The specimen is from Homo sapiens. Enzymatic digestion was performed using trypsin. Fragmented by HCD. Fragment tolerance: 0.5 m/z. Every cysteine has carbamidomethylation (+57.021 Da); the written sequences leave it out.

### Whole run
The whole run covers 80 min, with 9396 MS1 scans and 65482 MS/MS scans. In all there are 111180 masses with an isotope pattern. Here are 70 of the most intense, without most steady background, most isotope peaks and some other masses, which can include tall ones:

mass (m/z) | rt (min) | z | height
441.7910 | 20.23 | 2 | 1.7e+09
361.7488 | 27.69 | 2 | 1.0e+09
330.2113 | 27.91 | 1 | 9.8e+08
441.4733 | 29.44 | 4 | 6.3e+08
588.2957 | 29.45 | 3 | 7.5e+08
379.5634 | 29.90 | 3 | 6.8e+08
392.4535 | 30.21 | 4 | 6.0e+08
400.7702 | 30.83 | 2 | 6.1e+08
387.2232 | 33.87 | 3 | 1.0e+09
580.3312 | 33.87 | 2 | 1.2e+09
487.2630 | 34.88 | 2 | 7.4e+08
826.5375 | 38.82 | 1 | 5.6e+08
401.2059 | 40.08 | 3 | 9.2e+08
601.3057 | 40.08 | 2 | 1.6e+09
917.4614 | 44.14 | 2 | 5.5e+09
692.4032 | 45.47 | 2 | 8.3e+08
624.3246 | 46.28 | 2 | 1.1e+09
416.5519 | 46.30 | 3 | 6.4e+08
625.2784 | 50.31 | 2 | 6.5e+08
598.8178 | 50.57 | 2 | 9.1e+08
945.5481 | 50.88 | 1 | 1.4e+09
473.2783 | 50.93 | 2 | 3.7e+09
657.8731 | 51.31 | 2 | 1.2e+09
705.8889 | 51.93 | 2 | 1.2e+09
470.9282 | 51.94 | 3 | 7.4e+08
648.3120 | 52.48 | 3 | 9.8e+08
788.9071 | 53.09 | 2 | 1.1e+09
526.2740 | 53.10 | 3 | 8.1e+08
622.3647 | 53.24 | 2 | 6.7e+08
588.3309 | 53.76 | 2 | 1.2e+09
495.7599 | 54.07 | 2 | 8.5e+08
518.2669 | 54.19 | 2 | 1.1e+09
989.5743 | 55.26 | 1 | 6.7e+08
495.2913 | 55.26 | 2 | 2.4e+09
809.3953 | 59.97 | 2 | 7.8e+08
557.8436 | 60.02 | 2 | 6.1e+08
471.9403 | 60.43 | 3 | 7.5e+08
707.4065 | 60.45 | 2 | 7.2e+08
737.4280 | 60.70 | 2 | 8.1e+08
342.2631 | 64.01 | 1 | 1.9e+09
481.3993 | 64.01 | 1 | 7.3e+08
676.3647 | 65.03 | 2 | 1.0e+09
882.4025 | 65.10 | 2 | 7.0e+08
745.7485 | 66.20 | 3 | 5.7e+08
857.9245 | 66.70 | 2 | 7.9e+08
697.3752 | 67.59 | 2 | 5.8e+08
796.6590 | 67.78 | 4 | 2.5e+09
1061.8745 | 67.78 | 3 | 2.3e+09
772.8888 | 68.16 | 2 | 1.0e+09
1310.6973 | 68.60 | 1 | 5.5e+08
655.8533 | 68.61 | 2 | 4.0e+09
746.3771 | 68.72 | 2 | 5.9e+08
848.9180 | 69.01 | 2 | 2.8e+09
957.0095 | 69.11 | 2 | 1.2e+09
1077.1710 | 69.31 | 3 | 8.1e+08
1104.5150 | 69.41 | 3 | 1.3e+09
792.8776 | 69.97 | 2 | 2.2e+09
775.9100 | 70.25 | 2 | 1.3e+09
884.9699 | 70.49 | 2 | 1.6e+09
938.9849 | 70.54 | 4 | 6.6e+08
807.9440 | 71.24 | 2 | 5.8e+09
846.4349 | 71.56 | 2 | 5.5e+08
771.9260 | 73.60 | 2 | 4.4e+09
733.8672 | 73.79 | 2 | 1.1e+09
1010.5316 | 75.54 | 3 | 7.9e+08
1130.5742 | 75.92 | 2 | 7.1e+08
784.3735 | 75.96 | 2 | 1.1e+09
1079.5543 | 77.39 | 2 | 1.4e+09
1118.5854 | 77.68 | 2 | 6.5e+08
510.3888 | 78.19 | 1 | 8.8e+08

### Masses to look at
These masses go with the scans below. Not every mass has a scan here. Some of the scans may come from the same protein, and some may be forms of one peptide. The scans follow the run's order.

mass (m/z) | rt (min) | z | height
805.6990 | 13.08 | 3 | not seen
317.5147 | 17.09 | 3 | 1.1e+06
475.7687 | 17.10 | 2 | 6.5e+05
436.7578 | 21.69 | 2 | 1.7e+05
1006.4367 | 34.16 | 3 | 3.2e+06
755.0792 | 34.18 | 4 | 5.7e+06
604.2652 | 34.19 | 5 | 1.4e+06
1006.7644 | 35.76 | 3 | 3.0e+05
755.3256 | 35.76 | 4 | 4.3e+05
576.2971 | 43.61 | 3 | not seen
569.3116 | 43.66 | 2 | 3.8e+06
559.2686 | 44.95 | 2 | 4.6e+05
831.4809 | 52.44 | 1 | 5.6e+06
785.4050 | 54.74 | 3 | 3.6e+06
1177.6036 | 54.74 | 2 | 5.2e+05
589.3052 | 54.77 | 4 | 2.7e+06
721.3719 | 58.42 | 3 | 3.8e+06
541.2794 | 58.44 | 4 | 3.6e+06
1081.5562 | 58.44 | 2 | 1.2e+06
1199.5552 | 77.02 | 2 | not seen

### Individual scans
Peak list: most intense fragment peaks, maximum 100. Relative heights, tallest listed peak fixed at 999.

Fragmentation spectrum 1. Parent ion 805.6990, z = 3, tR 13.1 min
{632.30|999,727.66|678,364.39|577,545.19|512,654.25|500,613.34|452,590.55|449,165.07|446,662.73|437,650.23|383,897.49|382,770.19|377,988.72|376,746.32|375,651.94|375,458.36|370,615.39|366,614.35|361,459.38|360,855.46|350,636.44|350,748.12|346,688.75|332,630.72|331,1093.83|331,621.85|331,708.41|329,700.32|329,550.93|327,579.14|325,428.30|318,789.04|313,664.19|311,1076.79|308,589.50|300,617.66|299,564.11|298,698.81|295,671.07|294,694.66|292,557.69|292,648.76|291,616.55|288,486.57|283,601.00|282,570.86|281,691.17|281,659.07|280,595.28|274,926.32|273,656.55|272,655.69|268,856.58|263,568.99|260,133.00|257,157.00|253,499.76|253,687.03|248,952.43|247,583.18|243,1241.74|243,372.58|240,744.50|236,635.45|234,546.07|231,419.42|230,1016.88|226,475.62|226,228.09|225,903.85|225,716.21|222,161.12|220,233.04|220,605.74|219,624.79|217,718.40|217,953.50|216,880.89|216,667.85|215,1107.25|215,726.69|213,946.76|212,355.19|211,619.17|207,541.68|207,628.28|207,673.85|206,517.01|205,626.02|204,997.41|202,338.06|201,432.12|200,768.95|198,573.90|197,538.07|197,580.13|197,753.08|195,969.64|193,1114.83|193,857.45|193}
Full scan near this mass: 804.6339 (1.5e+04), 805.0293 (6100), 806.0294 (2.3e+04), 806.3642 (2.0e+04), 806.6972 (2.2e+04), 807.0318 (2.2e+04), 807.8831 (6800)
Fragment assignments:
458.36	y4
545.19	y5 +S
632.30	y6 +S
630.72	y19^3
338.06	b3 +HAE
613.34	b6 +TSS
364.39	b8^2 +GG
855.46	b9 +Q
428.30	b9^2
926.32	b10 +A
997.41	b11 +A
650.23	b14^2 +SSQ
748.12	b23^3
595.28	b6-18
546.07	y5 isotope
Assignment: HAETSSGGQAASSQEQARSSPGER - high, 90%
Source protein: Filaggrin (FLG, P20930), a common contaminant

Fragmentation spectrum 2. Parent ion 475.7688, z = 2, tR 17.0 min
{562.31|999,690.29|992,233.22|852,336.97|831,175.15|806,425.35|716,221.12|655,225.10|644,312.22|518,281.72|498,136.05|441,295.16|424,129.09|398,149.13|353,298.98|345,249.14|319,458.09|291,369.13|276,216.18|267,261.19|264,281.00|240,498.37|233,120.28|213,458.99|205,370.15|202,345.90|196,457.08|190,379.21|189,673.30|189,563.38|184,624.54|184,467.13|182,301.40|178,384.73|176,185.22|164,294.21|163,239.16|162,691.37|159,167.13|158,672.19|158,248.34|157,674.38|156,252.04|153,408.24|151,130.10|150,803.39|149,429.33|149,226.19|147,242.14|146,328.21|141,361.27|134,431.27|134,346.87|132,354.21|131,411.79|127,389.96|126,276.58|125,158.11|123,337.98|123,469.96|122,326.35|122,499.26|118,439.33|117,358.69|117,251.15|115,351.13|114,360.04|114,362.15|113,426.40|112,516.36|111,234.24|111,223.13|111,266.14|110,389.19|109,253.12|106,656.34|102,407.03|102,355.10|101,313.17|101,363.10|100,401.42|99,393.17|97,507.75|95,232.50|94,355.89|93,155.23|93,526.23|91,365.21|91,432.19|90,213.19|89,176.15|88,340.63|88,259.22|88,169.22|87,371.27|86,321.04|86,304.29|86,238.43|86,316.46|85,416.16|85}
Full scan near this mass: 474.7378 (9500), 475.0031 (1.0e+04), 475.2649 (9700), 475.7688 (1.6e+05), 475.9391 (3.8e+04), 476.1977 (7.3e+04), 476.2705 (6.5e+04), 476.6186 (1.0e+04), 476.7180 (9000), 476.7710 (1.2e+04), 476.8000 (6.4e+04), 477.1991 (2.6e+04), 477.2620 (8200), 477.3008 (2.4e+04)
Fragment assignments:
175.15	y1 +R
312.22	y2 +H
425.35	y3 +I
562.31	y4 +H
281.72	y4^2
690.29	y5 +Q
261.19	b2 +FL
389.19	b3 +Q
526.23	b4 +H
158.11	y1-17
294.21	y2-18
408.24	y3-17
233.22	a2
361.27	a3
426.40	y3 isotope
563.38	y4 isotope
691.37	y5 isotope
Assignment: FLQHIHR - very high, 99%
Source protein: Rho GTPase-activating protein 35 (ARHGAP35, Q9NRY4)

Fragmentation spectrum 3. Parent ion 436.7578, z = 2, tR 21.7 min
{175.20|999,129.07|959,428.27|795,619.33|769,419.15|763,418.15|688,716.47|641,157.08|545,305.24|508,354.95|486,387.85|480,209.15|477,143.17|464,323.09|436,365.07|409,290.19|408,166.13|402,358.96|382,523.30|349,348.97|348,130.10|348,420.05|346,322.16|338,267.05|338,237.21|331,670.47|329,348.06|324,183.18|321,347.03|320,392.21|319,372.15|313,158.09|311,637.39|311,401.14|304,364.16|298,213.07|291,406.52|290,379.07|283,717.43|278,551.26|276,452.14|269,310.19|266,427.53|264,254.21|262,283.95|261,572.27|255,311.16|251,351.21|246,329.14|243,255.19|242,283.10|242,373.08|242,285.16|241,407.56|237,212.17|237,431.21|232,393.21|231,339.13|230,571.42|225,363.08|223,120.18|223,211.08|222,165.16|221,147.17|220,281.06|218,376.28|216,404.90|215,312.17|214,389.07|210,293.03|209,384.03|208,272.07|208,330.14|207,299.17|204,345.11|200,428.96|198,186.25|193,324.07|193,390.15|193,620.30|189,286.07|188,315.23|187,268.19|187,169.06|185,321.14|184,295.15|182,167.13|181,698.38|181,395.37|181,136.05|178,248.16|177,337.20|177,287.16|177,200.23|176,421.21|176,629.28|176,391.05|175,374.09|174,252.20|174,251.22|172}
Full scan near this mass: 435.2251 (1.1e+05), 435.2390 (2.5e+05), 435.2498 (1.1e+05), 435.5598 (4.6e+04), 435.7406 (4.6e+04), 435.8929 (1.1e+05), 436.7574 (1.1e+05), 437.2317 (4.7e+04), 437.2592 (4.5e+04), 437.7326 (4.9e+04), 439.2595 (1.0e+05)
Fragment assignments:
175.20	y1 +R
322.16	y2 +F
619.33	y5 +PTV
716.47	y6 +P
358.96	y6^2
254.21	b2 +RP
351.21	b3 +P
452.14	b4 +T
551.26	b5 +V
698.38	b6 +F
157.08	y1-18
129.07	a1
323.09	a3
120.18	immonium F
620.30	y5 isotope
717.43	y6 isotope
Assignment: RPPTVFR - very high, 98%
Source protein: Methyl-CpG-binding domain protein 6 (MBD6, Q96DN6)

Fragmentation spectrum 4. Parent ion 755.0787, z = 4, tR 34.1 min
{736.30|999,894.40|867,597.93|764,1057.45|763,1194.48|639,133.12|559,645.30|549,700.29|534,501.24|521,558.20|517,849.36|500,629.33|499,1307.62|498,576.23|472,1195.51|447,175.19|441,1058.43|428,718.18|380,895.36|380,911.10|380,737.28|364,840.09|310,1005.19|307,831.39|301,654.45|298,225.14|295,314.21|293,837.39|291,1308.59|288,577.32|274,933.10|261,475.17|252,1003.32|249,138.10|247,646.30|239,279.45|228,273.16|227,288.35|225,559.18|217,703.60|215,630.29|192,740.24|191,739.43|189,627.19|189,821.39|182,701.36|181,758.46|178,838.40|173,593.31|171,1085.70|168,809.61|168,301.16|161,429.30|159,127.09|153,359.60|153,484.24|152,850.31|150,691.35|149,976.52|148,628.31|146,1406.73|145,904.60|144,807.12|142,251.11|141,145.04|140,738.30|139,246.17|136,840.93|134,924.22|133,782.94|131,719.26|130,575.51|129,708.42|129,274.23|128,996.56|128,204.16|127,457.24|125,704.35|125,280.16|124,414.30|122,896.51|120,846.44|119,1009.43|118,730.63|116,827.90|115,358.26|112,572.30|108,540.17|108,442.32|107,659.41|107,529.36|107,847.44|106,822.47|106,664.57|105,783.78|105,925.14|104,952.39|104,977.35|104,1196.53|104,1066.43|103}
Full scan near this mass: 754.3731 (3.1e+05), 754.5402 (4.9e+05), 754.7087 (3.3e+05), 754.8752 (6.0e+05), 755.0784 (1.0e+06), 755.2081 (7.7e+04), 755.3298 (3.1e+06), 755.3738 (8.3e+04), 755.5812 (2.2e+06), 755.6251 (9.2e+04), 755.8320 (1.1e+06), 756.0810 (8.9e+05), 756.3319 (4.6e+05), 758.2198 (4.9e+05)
Fragment assignments:
175.19	y1 +R
501.24	y4 +PND
251.11	y4^2
572.30	y5 +A
629.33	y6 +G
700.29	y7 +A
837.39	y8 +H
894.40	y9 +G
1057.45	y10 +Y
529.36	y10^2
1194.48	y11 +H
597.93	y11^2
1307.62	y12 +L
1406.73	y13 +V
739.43	y14^2 +A
782.94	y15^2 +S
840.09	y16^2 +N
904.60	y17^2 +E
933.10	y18^2 +G
976.52	y19^2 +S
1005.19	y20^2 +G
225.14	b2 +HS
475.17	b4 +SY
576.23	b5 +T
736.30	b6 +C
849.36	b7 +I
1009.43	b8 +C
1066.43	b9 +G
273.16	y2-17
484.24	y4-17
558.20	b5-18
821.39	a7
654.45	y12^2 or b18^3
559.18	b5-18 isotope
630.29	y6 isotope
701.36	y7 isotope
737.28	b6 isotope
838.40	y8 isotope
850.31	b7 isotope
895.36	y9 isotope
1058.43	y10 isotope
1195.51	y11 isotope
1308.59	y12 isotope
Assignment: HSSYTCICGSGENSAVLHYGHAGAPNDR - very high, 99%
Source protein: Xaa-Pro dipeptidase (PEPD, P12955)

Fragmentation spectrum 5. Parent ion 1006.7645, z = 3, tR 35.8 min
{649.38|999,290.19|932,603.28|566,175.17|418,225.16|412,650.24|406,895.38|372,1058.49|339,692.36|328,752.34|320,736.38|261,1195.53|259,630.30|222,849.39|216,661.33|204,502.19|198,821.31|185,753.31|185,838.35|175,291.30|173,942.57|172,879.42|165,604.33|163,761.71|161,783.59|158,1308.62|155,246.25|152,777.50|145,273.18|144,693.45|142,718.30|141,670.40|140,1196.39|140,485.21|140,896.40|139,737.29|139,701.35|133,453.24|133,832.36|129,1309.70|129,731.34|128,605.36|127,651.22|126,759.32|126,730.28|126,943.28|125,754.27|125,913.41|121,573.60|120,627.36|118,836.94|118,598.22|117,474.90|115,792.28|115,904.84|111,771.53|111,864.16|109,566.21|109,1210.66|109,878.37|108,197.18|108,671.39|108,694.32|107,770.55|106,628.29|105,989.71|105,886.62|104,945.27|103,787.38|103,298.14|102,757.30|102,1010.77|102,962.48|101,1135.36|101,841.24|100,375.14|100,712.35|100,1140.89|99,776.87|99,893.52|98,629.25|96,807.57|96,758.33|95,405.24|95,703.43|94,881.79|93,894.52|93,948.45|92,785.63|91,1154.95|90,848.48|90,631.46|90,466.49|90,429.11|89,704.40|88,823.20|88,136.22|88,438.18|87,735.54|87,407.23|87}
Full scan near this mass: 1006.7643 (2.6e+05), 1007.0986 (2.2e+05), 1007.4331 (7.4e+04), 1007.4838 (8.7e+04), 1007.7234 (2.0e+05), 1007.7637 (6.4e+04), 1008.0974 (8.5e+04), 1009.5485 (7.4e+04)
Against scan 4, this peptide measures about 0.99 Da heavier. Shared peaks include scan 4's b2, b6, b7 and y1.
Fragment assignments:
175.17	y1 +R
290.19	y2 +D
405.24	y3 +N[Deamidated]
502.19	y4 +P
630.30	y6 +GA
701.35	y7 +A
838.35	y8 +H
895.38	y9 +G
1058.49	y10 +Y
1195.53	y11 +H
1308.62	y12 +L
783.59	y15^2 +SAV
225.16	b2 +HS
736.38	b6
849.39	b7 +I
670.40	b12^2
273.18	y2-17
485.21	y4-17
878.37	y9-17
136.22	immonium Y
631.46	y6 isotope
737.29	b6 isotope
896.40	y9 isotope
1196.39	y11 isotope
1309.70	y12 isotope
Assignment: HSSYTCICGSGENSAVLHYGHAGAPN[Deamidated]DR - very high, 99%
Source protein: Xaa-Pro dipeptidase (PEPD, P12955)

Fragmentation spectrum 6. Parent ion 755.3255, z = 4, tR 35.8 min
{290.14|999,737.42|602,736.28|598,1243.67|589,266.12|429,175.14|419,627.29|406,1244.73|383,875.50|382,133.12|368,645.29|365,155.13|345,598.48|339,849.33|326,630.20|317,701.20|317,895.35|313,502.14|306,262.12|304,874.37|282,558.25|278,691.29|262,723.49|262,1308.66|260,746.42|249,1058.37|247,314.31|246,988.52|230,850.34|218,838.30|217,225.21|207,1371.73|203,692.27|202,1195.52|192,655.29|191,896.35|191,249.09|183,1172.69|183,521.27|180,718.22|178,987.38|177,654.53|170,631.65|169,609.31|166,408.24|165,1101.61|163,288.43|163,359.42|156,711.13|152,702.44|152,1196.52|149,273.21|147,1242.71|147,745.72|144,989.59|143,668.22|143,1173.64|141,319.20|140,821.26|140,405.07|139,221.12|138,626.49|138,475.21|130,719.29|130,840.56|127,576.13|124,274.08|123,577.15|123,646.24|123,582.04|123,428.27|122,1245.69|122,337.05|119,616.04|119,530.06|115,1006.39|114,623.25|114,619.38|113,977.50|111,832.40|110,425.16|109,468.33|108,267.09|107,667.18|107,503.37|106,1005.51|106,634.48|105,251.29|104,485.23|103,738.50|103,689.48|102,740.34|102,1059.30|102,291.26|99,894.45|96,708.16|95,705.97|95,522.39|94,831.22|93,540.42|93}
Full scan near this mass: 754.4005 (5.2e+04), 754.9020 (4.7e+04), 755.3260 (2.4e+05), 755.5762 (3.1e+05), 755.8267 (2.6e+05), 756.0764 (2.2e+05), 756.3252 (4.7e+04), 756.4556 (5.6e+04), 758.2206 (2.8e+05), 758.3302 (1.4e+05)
The same neutral mass as scan 5, at another charge and at about the same time. The peaks in common include scan 5's y4, y6, y7, y8, y9, y10, y11 and y12.
Fragment assignments:
175.14	y1 +R
290.14	y2 +D
405.07	y3 +N[Deamidated]
502.14	y4 +P
630.20	y6 +GA
701.20	y7 +A
838.30	y8 +H
895.35	y9 +G
1058.37	y10 +Y
1195.52	y11 +H
598.48	y11^2
1308.66	y12 +L
740.34	y14^2 +AV
840.56	y16^2 +NS
1005.51	y20^2
475.21	b4
576.13	b5 +T
736.28	b6 +C
849.33	b7 +I
425.16	b7^2
558.25	b5-18
850.34	b7 isotope
896.35	y9 isotope
1059.30	y10 isotope
1196.52	y11 isotope
Assignment: HSSYTCICGSGENSAVLHYGHAGAPN[Deamidated]DR - very high, 98%
Source protein: Xaa-Pro dipeptidase (PEPD, P12955)

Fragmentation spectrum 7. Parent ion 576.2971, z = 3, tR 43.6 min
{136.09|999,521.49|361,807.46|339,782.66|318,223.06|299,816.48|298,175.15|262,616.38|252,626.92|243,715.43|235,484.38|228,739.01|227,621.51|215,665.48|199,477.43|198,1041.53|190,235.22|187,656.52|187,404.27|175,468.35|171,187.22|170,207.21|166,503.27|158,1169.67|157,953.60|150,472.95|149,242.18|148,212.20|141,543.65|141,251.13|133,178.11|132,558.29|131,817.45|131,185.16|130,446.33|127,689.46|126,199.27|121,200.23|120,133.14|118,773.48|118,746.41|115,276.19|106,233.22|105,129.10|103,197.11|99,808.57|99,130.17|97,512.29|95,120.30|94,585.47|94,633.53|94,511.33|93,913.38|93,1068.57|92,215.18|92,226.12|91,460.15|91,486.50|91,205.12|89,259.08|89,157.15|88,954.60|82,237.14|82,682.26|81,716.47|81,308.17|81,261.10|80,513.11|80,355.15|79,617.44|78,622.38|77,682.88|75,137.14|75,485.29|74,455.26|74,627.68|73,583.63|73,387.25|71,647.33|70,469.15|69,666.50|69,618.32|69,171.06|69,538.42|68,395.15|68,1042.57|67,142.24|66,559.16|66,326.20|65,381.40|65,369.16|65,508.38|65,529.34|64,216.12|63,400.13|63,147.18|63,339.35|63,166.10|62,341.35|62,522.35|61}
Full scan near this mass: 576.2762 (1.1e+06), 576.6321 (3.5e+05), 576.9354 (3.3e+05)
Fragment assignments:
175.15	y1 +R
387.25	y3 +VL
484.38	y4 +P
621.51	y5 +H
807.46	y6 +W
404.27	y6^2
472.95	y7^2 +H
1041.53	y8 +P
521.49	y8^2
626.92	y10^2 +PN
215.18	b2 +IT
157.15	y1-18
197.11	b2-18
187.22	a2
485.29	y4 isotope
808.57	y6 isotope
1042.57	y8 isotope
Assignment: ITMEPNPHWHPVLR - very high, 99%
Source protein: Alpha-ketoglutarate-dependent dioxygenase alkB homolog 3 (ALKBH3, Q96Q83)

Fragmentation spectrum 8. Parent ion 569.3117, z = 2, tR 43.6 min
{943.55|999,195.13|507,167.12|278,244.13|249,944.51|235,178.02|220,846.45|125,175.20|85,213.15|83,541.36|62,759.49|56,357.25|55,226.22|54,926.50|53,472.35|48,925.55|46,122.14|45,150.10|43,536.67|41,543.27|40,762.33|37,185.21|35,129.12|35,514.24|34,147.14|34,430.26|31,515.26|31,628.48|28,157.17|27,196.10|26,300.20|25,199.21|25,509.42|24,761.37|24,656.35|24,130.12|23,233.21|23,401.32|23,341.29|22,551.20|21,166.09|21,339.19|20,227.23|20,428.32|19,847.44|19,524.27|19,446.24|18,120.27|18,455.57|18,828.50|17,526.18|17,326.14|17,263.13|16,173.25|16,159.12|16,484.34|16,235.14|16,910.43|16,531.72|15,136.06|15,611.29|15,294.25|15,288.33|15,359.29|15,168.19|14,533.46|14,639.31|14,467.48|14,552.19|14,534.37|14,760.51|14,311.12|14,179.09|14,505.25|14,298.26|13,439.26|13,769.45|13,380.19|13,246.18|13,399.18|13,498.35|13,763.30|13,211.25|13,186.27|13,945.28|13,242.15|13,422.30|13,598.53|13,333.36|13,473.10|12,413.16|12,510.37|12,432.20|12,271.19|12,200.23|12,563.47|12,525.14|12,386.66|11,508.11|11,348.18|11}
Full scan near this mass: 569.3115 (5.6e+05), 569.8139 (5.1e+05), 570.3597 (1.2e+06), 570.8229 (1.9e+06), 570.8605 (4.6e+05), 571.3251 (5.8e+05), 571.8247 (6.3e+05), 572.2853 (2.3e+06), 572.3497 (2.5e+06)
Fragment assignments:
175.20	y1 +R
401.32	y3 +LL
514.24	y4 +L
628.48	y5 +N
759.49	y6 +M
846.45	y7 +S
943.55	y8 +P
472.35	y8^2
195.13	b2 +GH
157.17	y1-18
925.55	y8-18
926.50	y8-17
178.02	b2-17
167.12	a2
760.51	y6 isotope
847.44	y7 isotope
944.51	y8 isotope
Assignment: GHPSMNLLLR - very high, 99%
Source protein: Isocitrate dehydrogenase [NAD] subunit alpha, mitochondrial (IDH3A, P50213)

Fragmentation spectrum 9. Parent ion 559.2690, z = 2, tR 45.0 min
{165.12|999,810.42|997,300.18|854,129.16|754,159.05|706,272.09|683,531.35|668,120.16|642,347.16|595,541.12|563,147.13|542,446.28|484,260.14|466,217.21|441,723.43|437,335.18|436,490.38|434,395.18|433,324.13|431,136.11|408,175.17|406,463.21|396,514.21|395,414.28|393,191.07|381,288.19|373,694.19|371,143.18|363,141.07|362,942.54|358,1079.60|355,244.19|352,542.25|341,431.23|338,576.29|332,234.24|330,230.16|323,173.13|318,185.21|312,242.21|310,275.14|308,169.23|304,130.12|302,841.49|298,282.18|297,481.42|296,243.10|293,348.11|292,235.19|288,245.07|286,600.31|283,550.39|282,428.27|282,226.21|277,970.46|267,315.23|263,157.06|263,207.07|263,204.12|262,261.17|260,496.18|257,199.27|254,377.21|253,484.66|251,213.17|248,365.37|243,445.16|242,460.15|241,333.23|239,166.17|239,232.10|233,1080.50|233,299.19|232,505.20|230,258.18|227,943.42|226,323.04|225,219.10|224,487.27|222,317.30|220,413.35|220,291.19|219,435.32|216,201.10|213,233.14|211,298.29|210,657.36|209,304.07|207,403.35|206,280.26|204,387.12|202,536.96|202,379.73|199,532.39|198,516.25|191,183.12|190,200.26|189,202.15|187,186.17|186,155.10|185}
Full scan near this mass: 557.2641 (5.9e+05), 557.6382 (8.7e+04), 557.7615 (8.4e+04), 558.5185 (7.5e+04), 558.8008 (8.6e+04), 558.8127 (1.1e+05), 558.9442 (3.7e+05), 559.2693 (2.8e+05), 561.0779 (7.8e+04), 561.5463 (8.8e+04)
Fragment assignments:
147.13	y1 +K
234.24	y2 +S
335.18	y3 +T
463.21	y4 +Q
232.10	y4^2
576.29	y5 +L
723.43	y6 +F
810.42	y7 +S
970.46	y8 +C
395.18	b3 +FCS
377.21	b3-18
550.39	precursor-18^2
Assignment: FCSFLQTSK - very high, 99%
Source protein: Actin-binding protein IPP (IPP, Q9Y573)

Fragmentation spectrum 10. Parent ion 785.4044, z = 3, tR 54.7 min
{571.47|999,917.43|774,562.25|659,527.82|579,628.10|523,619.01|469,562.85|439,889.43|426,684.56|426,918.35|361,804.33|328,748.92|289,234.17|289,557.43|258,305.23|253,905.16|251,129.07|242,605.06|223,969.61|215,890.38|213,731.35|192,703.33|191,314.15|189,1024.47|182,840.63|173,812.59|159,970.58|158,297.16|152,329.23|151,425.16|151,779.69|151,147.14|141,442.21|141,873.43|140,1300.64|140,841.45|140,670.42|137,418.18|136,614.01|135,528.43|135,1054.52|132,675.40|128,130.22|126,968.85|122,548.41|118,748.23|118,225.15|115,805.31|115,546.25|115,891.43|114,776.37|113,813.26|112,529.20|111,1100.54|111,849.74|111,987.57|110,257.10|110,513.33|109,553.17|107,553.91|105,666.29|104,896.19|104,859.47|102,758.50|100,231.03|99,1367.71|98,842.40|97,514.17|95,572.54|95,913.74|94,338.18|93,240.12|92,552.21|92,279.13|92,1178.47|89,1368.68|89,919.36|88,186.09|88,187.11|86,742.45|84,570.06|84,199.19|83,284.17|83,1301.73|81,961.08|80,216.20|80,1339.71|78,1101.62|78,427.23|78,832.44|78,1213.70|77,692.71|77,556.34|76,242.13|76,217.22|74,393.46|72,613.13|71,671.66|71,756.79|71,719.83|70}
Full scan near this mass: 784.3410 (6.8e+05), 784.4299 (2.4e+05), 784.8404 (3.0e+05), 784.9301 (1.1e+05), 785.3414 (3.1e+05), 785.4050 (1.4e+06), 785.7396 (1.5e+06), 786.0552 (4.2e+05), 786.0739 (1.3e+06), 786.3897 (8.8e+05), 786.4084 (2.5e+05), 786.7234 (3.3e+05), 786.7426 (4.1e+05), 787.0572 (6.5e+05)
Fragment assignments:
147.14	y1 +K
234.17	y2 +S
305.23	y3 +A
418.18	y4 +I
731.35	y7 +GQQ
859.47	y8 +Q
987.57	y9 +Q
1100.54	y10 +I
1213.70	y11 +L
1300.64	y12 +S
719.83	y13^2 +H
329.23	b3 +RGD
703.33	b7
804.33	b8 +T
917.43	b9 +L
1054.52	b10 +H
527.82	b10^2
571.47	b11^2 +S
628.10	b12^2 +L
1367.71	b13 +I
684.56	b13^2
812.59	b15^2 +QQ
905.16	b17^2 +GQ
556.34	b6-18
562.25	b11-18^2
619.01	b12-18^2
186.09	a2
889.43	a9
1339.71	a13
129.07	a1 or y1-18
546.25	y5 or a6
776.37	a8 or y14^2
779.69	precursor-18^3
805.31	b8 isotope
918.35	b9 isotope
1101.62	y10 isotope
1301.73	y12 isotope
1368.68	b13 isotope
Assignment: RGDTSGETLHSLIQQGQQIASK - very high, 99%
Source protein: Rho GTPase-activating protein 35 (ARHGAP35, Q9NRY4)

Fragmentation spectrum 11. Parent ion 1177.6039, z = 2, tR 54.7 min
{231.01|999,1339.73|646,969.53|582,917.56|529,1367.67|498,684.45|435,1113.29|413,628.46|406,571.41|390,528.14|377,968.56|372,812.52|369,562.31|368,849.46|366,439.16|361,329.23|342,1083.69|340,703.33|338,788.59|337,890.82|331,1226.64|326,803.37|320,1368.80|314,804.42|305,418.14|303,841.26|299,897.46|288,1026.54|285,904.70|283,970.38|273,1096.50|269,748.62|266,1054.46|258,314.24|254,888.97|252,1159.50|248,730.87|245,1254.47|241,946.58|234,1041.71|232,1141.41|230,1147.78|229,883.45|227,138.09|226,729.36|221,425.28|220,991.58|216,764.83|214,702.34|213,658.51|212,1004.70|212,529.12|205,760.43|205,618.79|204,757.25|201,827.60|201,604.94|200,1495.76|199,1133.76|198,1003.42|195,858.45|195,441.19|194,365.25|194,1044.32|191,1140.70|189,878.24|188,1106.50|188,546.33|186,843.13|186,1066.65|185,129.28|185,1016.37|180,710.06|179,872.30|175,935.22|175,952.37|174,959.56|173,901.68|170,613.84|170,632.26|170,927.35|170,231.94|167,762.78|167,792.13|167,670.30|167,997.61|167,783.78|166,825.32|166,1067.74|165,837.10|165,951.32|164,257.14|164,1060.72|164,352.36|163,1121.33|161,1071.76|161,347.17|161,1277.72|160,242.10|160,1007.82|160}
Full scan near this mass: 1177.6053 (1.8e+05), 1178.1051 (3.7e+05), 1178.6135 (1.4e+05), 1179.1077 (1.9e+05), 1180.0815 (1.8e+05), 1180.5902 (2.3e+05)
The same neutral mass as scan 10, at another charge and at about the same time. Recurring here: scan 10's b7, b9, b10, b11^2, b13, b13^2, b15^2 and y4.
Fragment assignments:
418.14	y4
546.33	y5 +Q
329.23	b3 +RGD
703.33	b7
917.56	b9 +TL
1054.46	b10 +H
571.41	b11^2 +S
1367.67	b13 +LI
684.45	b13^2
1495.76	b14 +Q
812.52	b15^2 +Q
1026.54	a10
1368.80	b13 isotope
Assignment: RGDTSGETLHSLIQQGQQIASK - very high, 99%
Source protein: Rho GTPase-activating protein 35 (ARHGAP35, Q9NRY4)

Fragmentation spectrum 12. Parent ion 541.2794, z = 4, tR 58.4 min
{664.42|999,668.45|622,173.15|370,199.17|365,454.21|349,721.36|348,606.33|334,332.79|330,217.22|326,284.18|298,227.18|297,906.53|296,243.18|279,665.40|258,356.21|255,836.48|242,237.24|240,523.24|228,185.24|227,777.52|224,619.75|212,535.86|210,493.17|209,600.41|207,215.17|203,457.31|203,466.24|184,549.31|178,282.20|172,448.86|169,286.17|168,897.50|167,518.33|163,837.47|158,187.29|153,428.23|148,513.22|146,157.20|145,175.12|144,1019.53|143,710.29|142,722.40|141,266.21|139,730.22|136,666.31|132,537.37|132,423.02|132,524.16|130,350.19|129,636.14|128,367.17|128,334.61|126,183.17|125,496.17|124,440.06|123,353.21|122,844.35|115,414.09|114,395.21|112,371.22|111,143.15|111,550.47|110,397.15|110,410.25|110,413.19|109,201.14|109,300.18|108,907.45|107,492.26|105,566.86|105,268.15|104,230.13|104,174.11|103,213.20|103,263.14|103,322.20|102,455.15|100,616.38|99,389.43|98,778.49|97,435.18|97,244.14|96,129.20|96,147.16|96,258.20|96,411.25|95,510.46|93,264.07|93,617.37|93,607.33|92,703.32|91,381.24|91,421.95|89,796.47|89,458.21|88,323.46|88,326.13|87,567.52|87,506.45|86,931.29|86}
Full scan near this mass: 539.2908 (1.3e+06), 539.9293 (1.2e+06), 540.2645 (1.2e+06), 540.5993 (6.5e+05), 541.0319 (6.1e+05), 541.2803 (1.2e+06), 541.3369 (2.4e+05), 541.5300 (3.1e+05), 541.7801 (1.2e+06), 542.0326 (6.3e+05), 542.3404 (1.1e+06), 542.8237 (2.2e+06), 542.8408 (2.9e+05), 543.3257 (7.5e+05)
Fragment assignments:
147.16	y1 +K
199.17	y3^2 +LH
454.21	y4 +G
664.42	y6 +PI
332.79	y6^2
777.52	y7 +L
906.53	y8 +E
566.86	y10^2 +LL
616.38	y11^2 +V
175.12	b2 +SS
730.22	b7
844.35	b8 +N
931.29	b9 +S
266.21	y2-18
549.31	y5-18
284.18	y2 or a3
455.15	y4 isotope
665.40	y6 isotope
778.49	y7 isotope
907.45	y8 isotope
Assignment: SSHCGSNNSVLLELPIGLHK - very high, 99%
Source protein: Rho GTPase-activating protein 35 (ARHGAP35, Q9NRY4)

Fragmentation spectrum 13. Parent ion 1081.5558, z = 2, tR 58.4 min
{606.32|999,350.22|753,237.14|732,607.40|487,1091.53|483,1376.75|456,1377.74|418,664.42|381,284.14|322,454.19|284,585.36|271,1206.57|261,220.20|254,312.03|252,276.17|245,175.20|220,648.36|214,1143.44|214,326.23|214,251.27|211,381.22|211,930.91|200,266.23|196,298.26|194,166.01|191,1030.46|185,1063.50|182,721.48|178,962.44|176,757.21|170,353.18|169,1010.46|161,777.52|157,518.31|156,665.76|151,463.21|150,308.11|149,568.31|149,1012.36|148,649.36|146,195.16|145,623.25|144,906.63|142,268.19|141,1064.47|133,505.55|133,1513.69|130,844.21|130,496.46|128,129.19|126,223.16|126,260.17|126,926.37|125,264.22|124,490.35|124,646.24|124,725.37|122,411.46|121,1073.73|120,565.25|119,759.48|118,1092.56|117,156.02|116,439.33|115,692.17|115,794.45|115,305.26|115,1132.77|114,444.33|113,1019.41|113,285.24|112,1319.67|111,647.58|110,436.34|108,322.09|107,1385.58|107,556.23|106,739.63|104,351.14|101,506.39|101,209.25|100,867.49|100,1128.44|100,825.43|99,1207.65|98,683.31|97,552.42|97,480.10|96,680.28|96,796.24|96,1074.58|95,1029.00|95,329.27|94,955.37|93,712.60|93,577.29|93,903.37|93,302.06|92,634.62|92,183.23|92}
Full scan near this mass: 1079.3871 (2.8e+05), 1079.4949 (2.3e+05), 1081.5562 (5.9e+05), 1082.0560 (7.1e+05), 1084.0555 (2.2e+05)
The same neutral mass as scan 12, in a different charge state and at about the same time. Shared peaks include that scan's b8, y4, y6, y7 and y8.
Fragment assignments:
454.19	y4
664.42	y6 +PI
777.52	y7 +L
906.63	y8 +E
1132.77	y10 +LL
312.03	b3 +SSH
844.21	b8
1030.46	b10 +SV
1143.44	b11 +L
1385.58	b13 +LE
759.48	y7-18
1012.36	b10-18
903.37	a9
284.14	y2 or a3
Assignment: SSHCGSNNSVLLELPIGLHK - very high, 99%
Source protein: Rho GTPase-activating protein 35 (ARHGAP35, Q9NRY4)

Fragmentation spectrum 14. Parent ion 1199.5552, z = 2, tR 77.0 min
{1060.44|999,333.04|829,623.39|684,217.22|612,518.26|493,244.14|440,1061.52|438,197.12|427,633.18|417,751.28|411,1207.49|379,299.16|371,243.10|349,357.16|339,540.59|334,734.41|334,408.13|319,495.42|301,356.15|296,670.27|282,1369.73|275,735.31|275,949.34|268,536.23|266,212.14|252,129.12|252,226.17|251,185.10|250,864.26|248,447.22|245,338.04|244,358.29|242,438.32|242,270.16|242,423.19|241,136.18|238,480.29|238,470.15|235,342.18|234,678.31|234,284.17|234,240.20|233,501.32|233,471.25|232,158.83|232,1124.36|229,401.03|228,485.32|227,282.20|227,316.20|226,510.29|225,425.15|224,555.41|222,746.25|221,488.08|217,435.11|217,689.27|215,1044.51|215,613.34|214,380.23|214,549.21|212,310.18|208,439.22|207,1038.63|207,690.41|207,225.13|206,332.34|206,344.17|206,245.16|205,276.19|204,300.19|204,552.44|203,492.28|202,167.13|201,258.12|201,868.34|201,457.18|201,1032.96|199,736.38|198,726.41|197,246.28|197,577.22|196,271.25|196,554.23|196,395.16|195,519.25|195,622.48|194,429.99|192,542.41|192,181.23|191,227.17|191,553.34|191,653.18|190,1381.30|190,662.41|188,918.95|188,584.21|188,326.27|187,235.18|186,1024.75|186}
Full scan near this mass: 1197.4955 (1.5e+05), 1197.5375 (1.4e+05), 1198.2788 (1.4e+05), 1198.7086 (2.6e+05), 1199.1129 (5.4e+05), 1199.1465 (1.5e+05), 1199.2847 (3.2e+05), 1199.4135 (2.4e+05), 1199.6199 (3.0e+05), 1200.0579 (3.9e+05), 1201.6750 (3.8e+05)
Fragment assignments:
408.13	y3 +TCK
536.23	y4 +Q
623.39	y5 +S
751.28	y6 +Q
864.26	y7 +L
1060.44	y9 +PV
1207.49	y10 +F
333.04	b3 +CGD
429.99	b4 +P
577.22	b5 +F
549.21	a5
1061.52	y9 isotope
Assignment: CGDPFSADDILFPVLQSQTCK - very high, 99%
Source protein: Rho GTPase-activating protein 35 (ARHGAP35, Q9NRY4)

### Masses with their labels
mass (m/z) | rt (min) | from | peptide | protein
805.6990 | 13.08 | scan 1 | HAETSSGGQAASSQEQARSSPGER | FLG, a contaminant
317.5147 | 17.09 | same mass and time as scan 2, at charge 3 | FLQHIHR | ARHGAP35
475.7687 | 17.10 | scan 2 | FLQHIHR | ARHGAP35
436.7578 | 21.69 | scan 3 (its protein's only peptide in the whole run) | RPPTVFR | MBD6 (rests on one peptide)
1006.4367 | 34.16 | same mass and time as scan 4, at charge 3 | HSSYTCICGSGENSAVLHYGHAGAPNDR | PEPD
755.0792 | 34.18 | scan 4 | HSSYTCICGSGENSAVLHYGHAGAPNDR | PEPD
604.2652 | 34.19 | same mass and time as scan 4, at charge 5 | HSSYTCICGSGENSAVLHYGHAGAPNDR | PEPD
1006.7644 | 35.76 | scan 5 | HSSYTCICGSGENSAVLHYGHAGAPN[Deamidated]DR | PEPD
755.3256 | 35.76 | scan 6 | HSSYTCICGSGENSAVLHYGHAGAPN[Deamidated]DR | PEPD
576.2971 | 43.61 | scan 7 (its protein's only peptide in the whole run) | ITMEPNPHWHPVLR | ALKBH3 (rests on one peptide)
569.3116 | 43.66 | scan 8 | GHPSMNLLLR | IDH3A
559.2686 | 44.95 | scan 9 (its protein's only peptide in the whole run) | FCSFLQTSK | IPP (rests on one peptide)
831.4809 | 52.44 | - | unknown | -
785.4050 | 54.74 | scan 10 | RGDTSGETLHSLIQQGQQIASK | ARHGAP35
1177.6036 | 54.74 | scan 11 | RGDTSGETLHSLIQQGQQIASK | ARHGAP35
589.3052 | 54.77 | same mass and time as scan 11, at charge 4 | RGDTSGETLHSLIQQGQQIASK | ARHGAP35
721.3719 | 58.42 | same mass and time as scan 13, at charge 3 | SSHCGSNNSVLLELPIGLHK | ARHGAP35
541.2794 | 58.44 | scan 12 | SSHCGSNNSVLLELPIGLHK | ARHGAP35
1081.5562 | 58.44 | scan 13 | SSHCGSNNSVLLELPIGLHK | ARHGAP35
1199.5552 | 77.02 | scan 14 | CGDPFSADDILFPVLQSQTCK | ARHGAP35

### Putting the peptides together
- Scans 2, 10, 11, 12, 13 and 14: 4 peptides of Rho GTPase-activating protein 35 (ARHGAP35, Q9NRY4). These scans cover residues 321-327, 706-727 and 790-830 of its 1499 residues.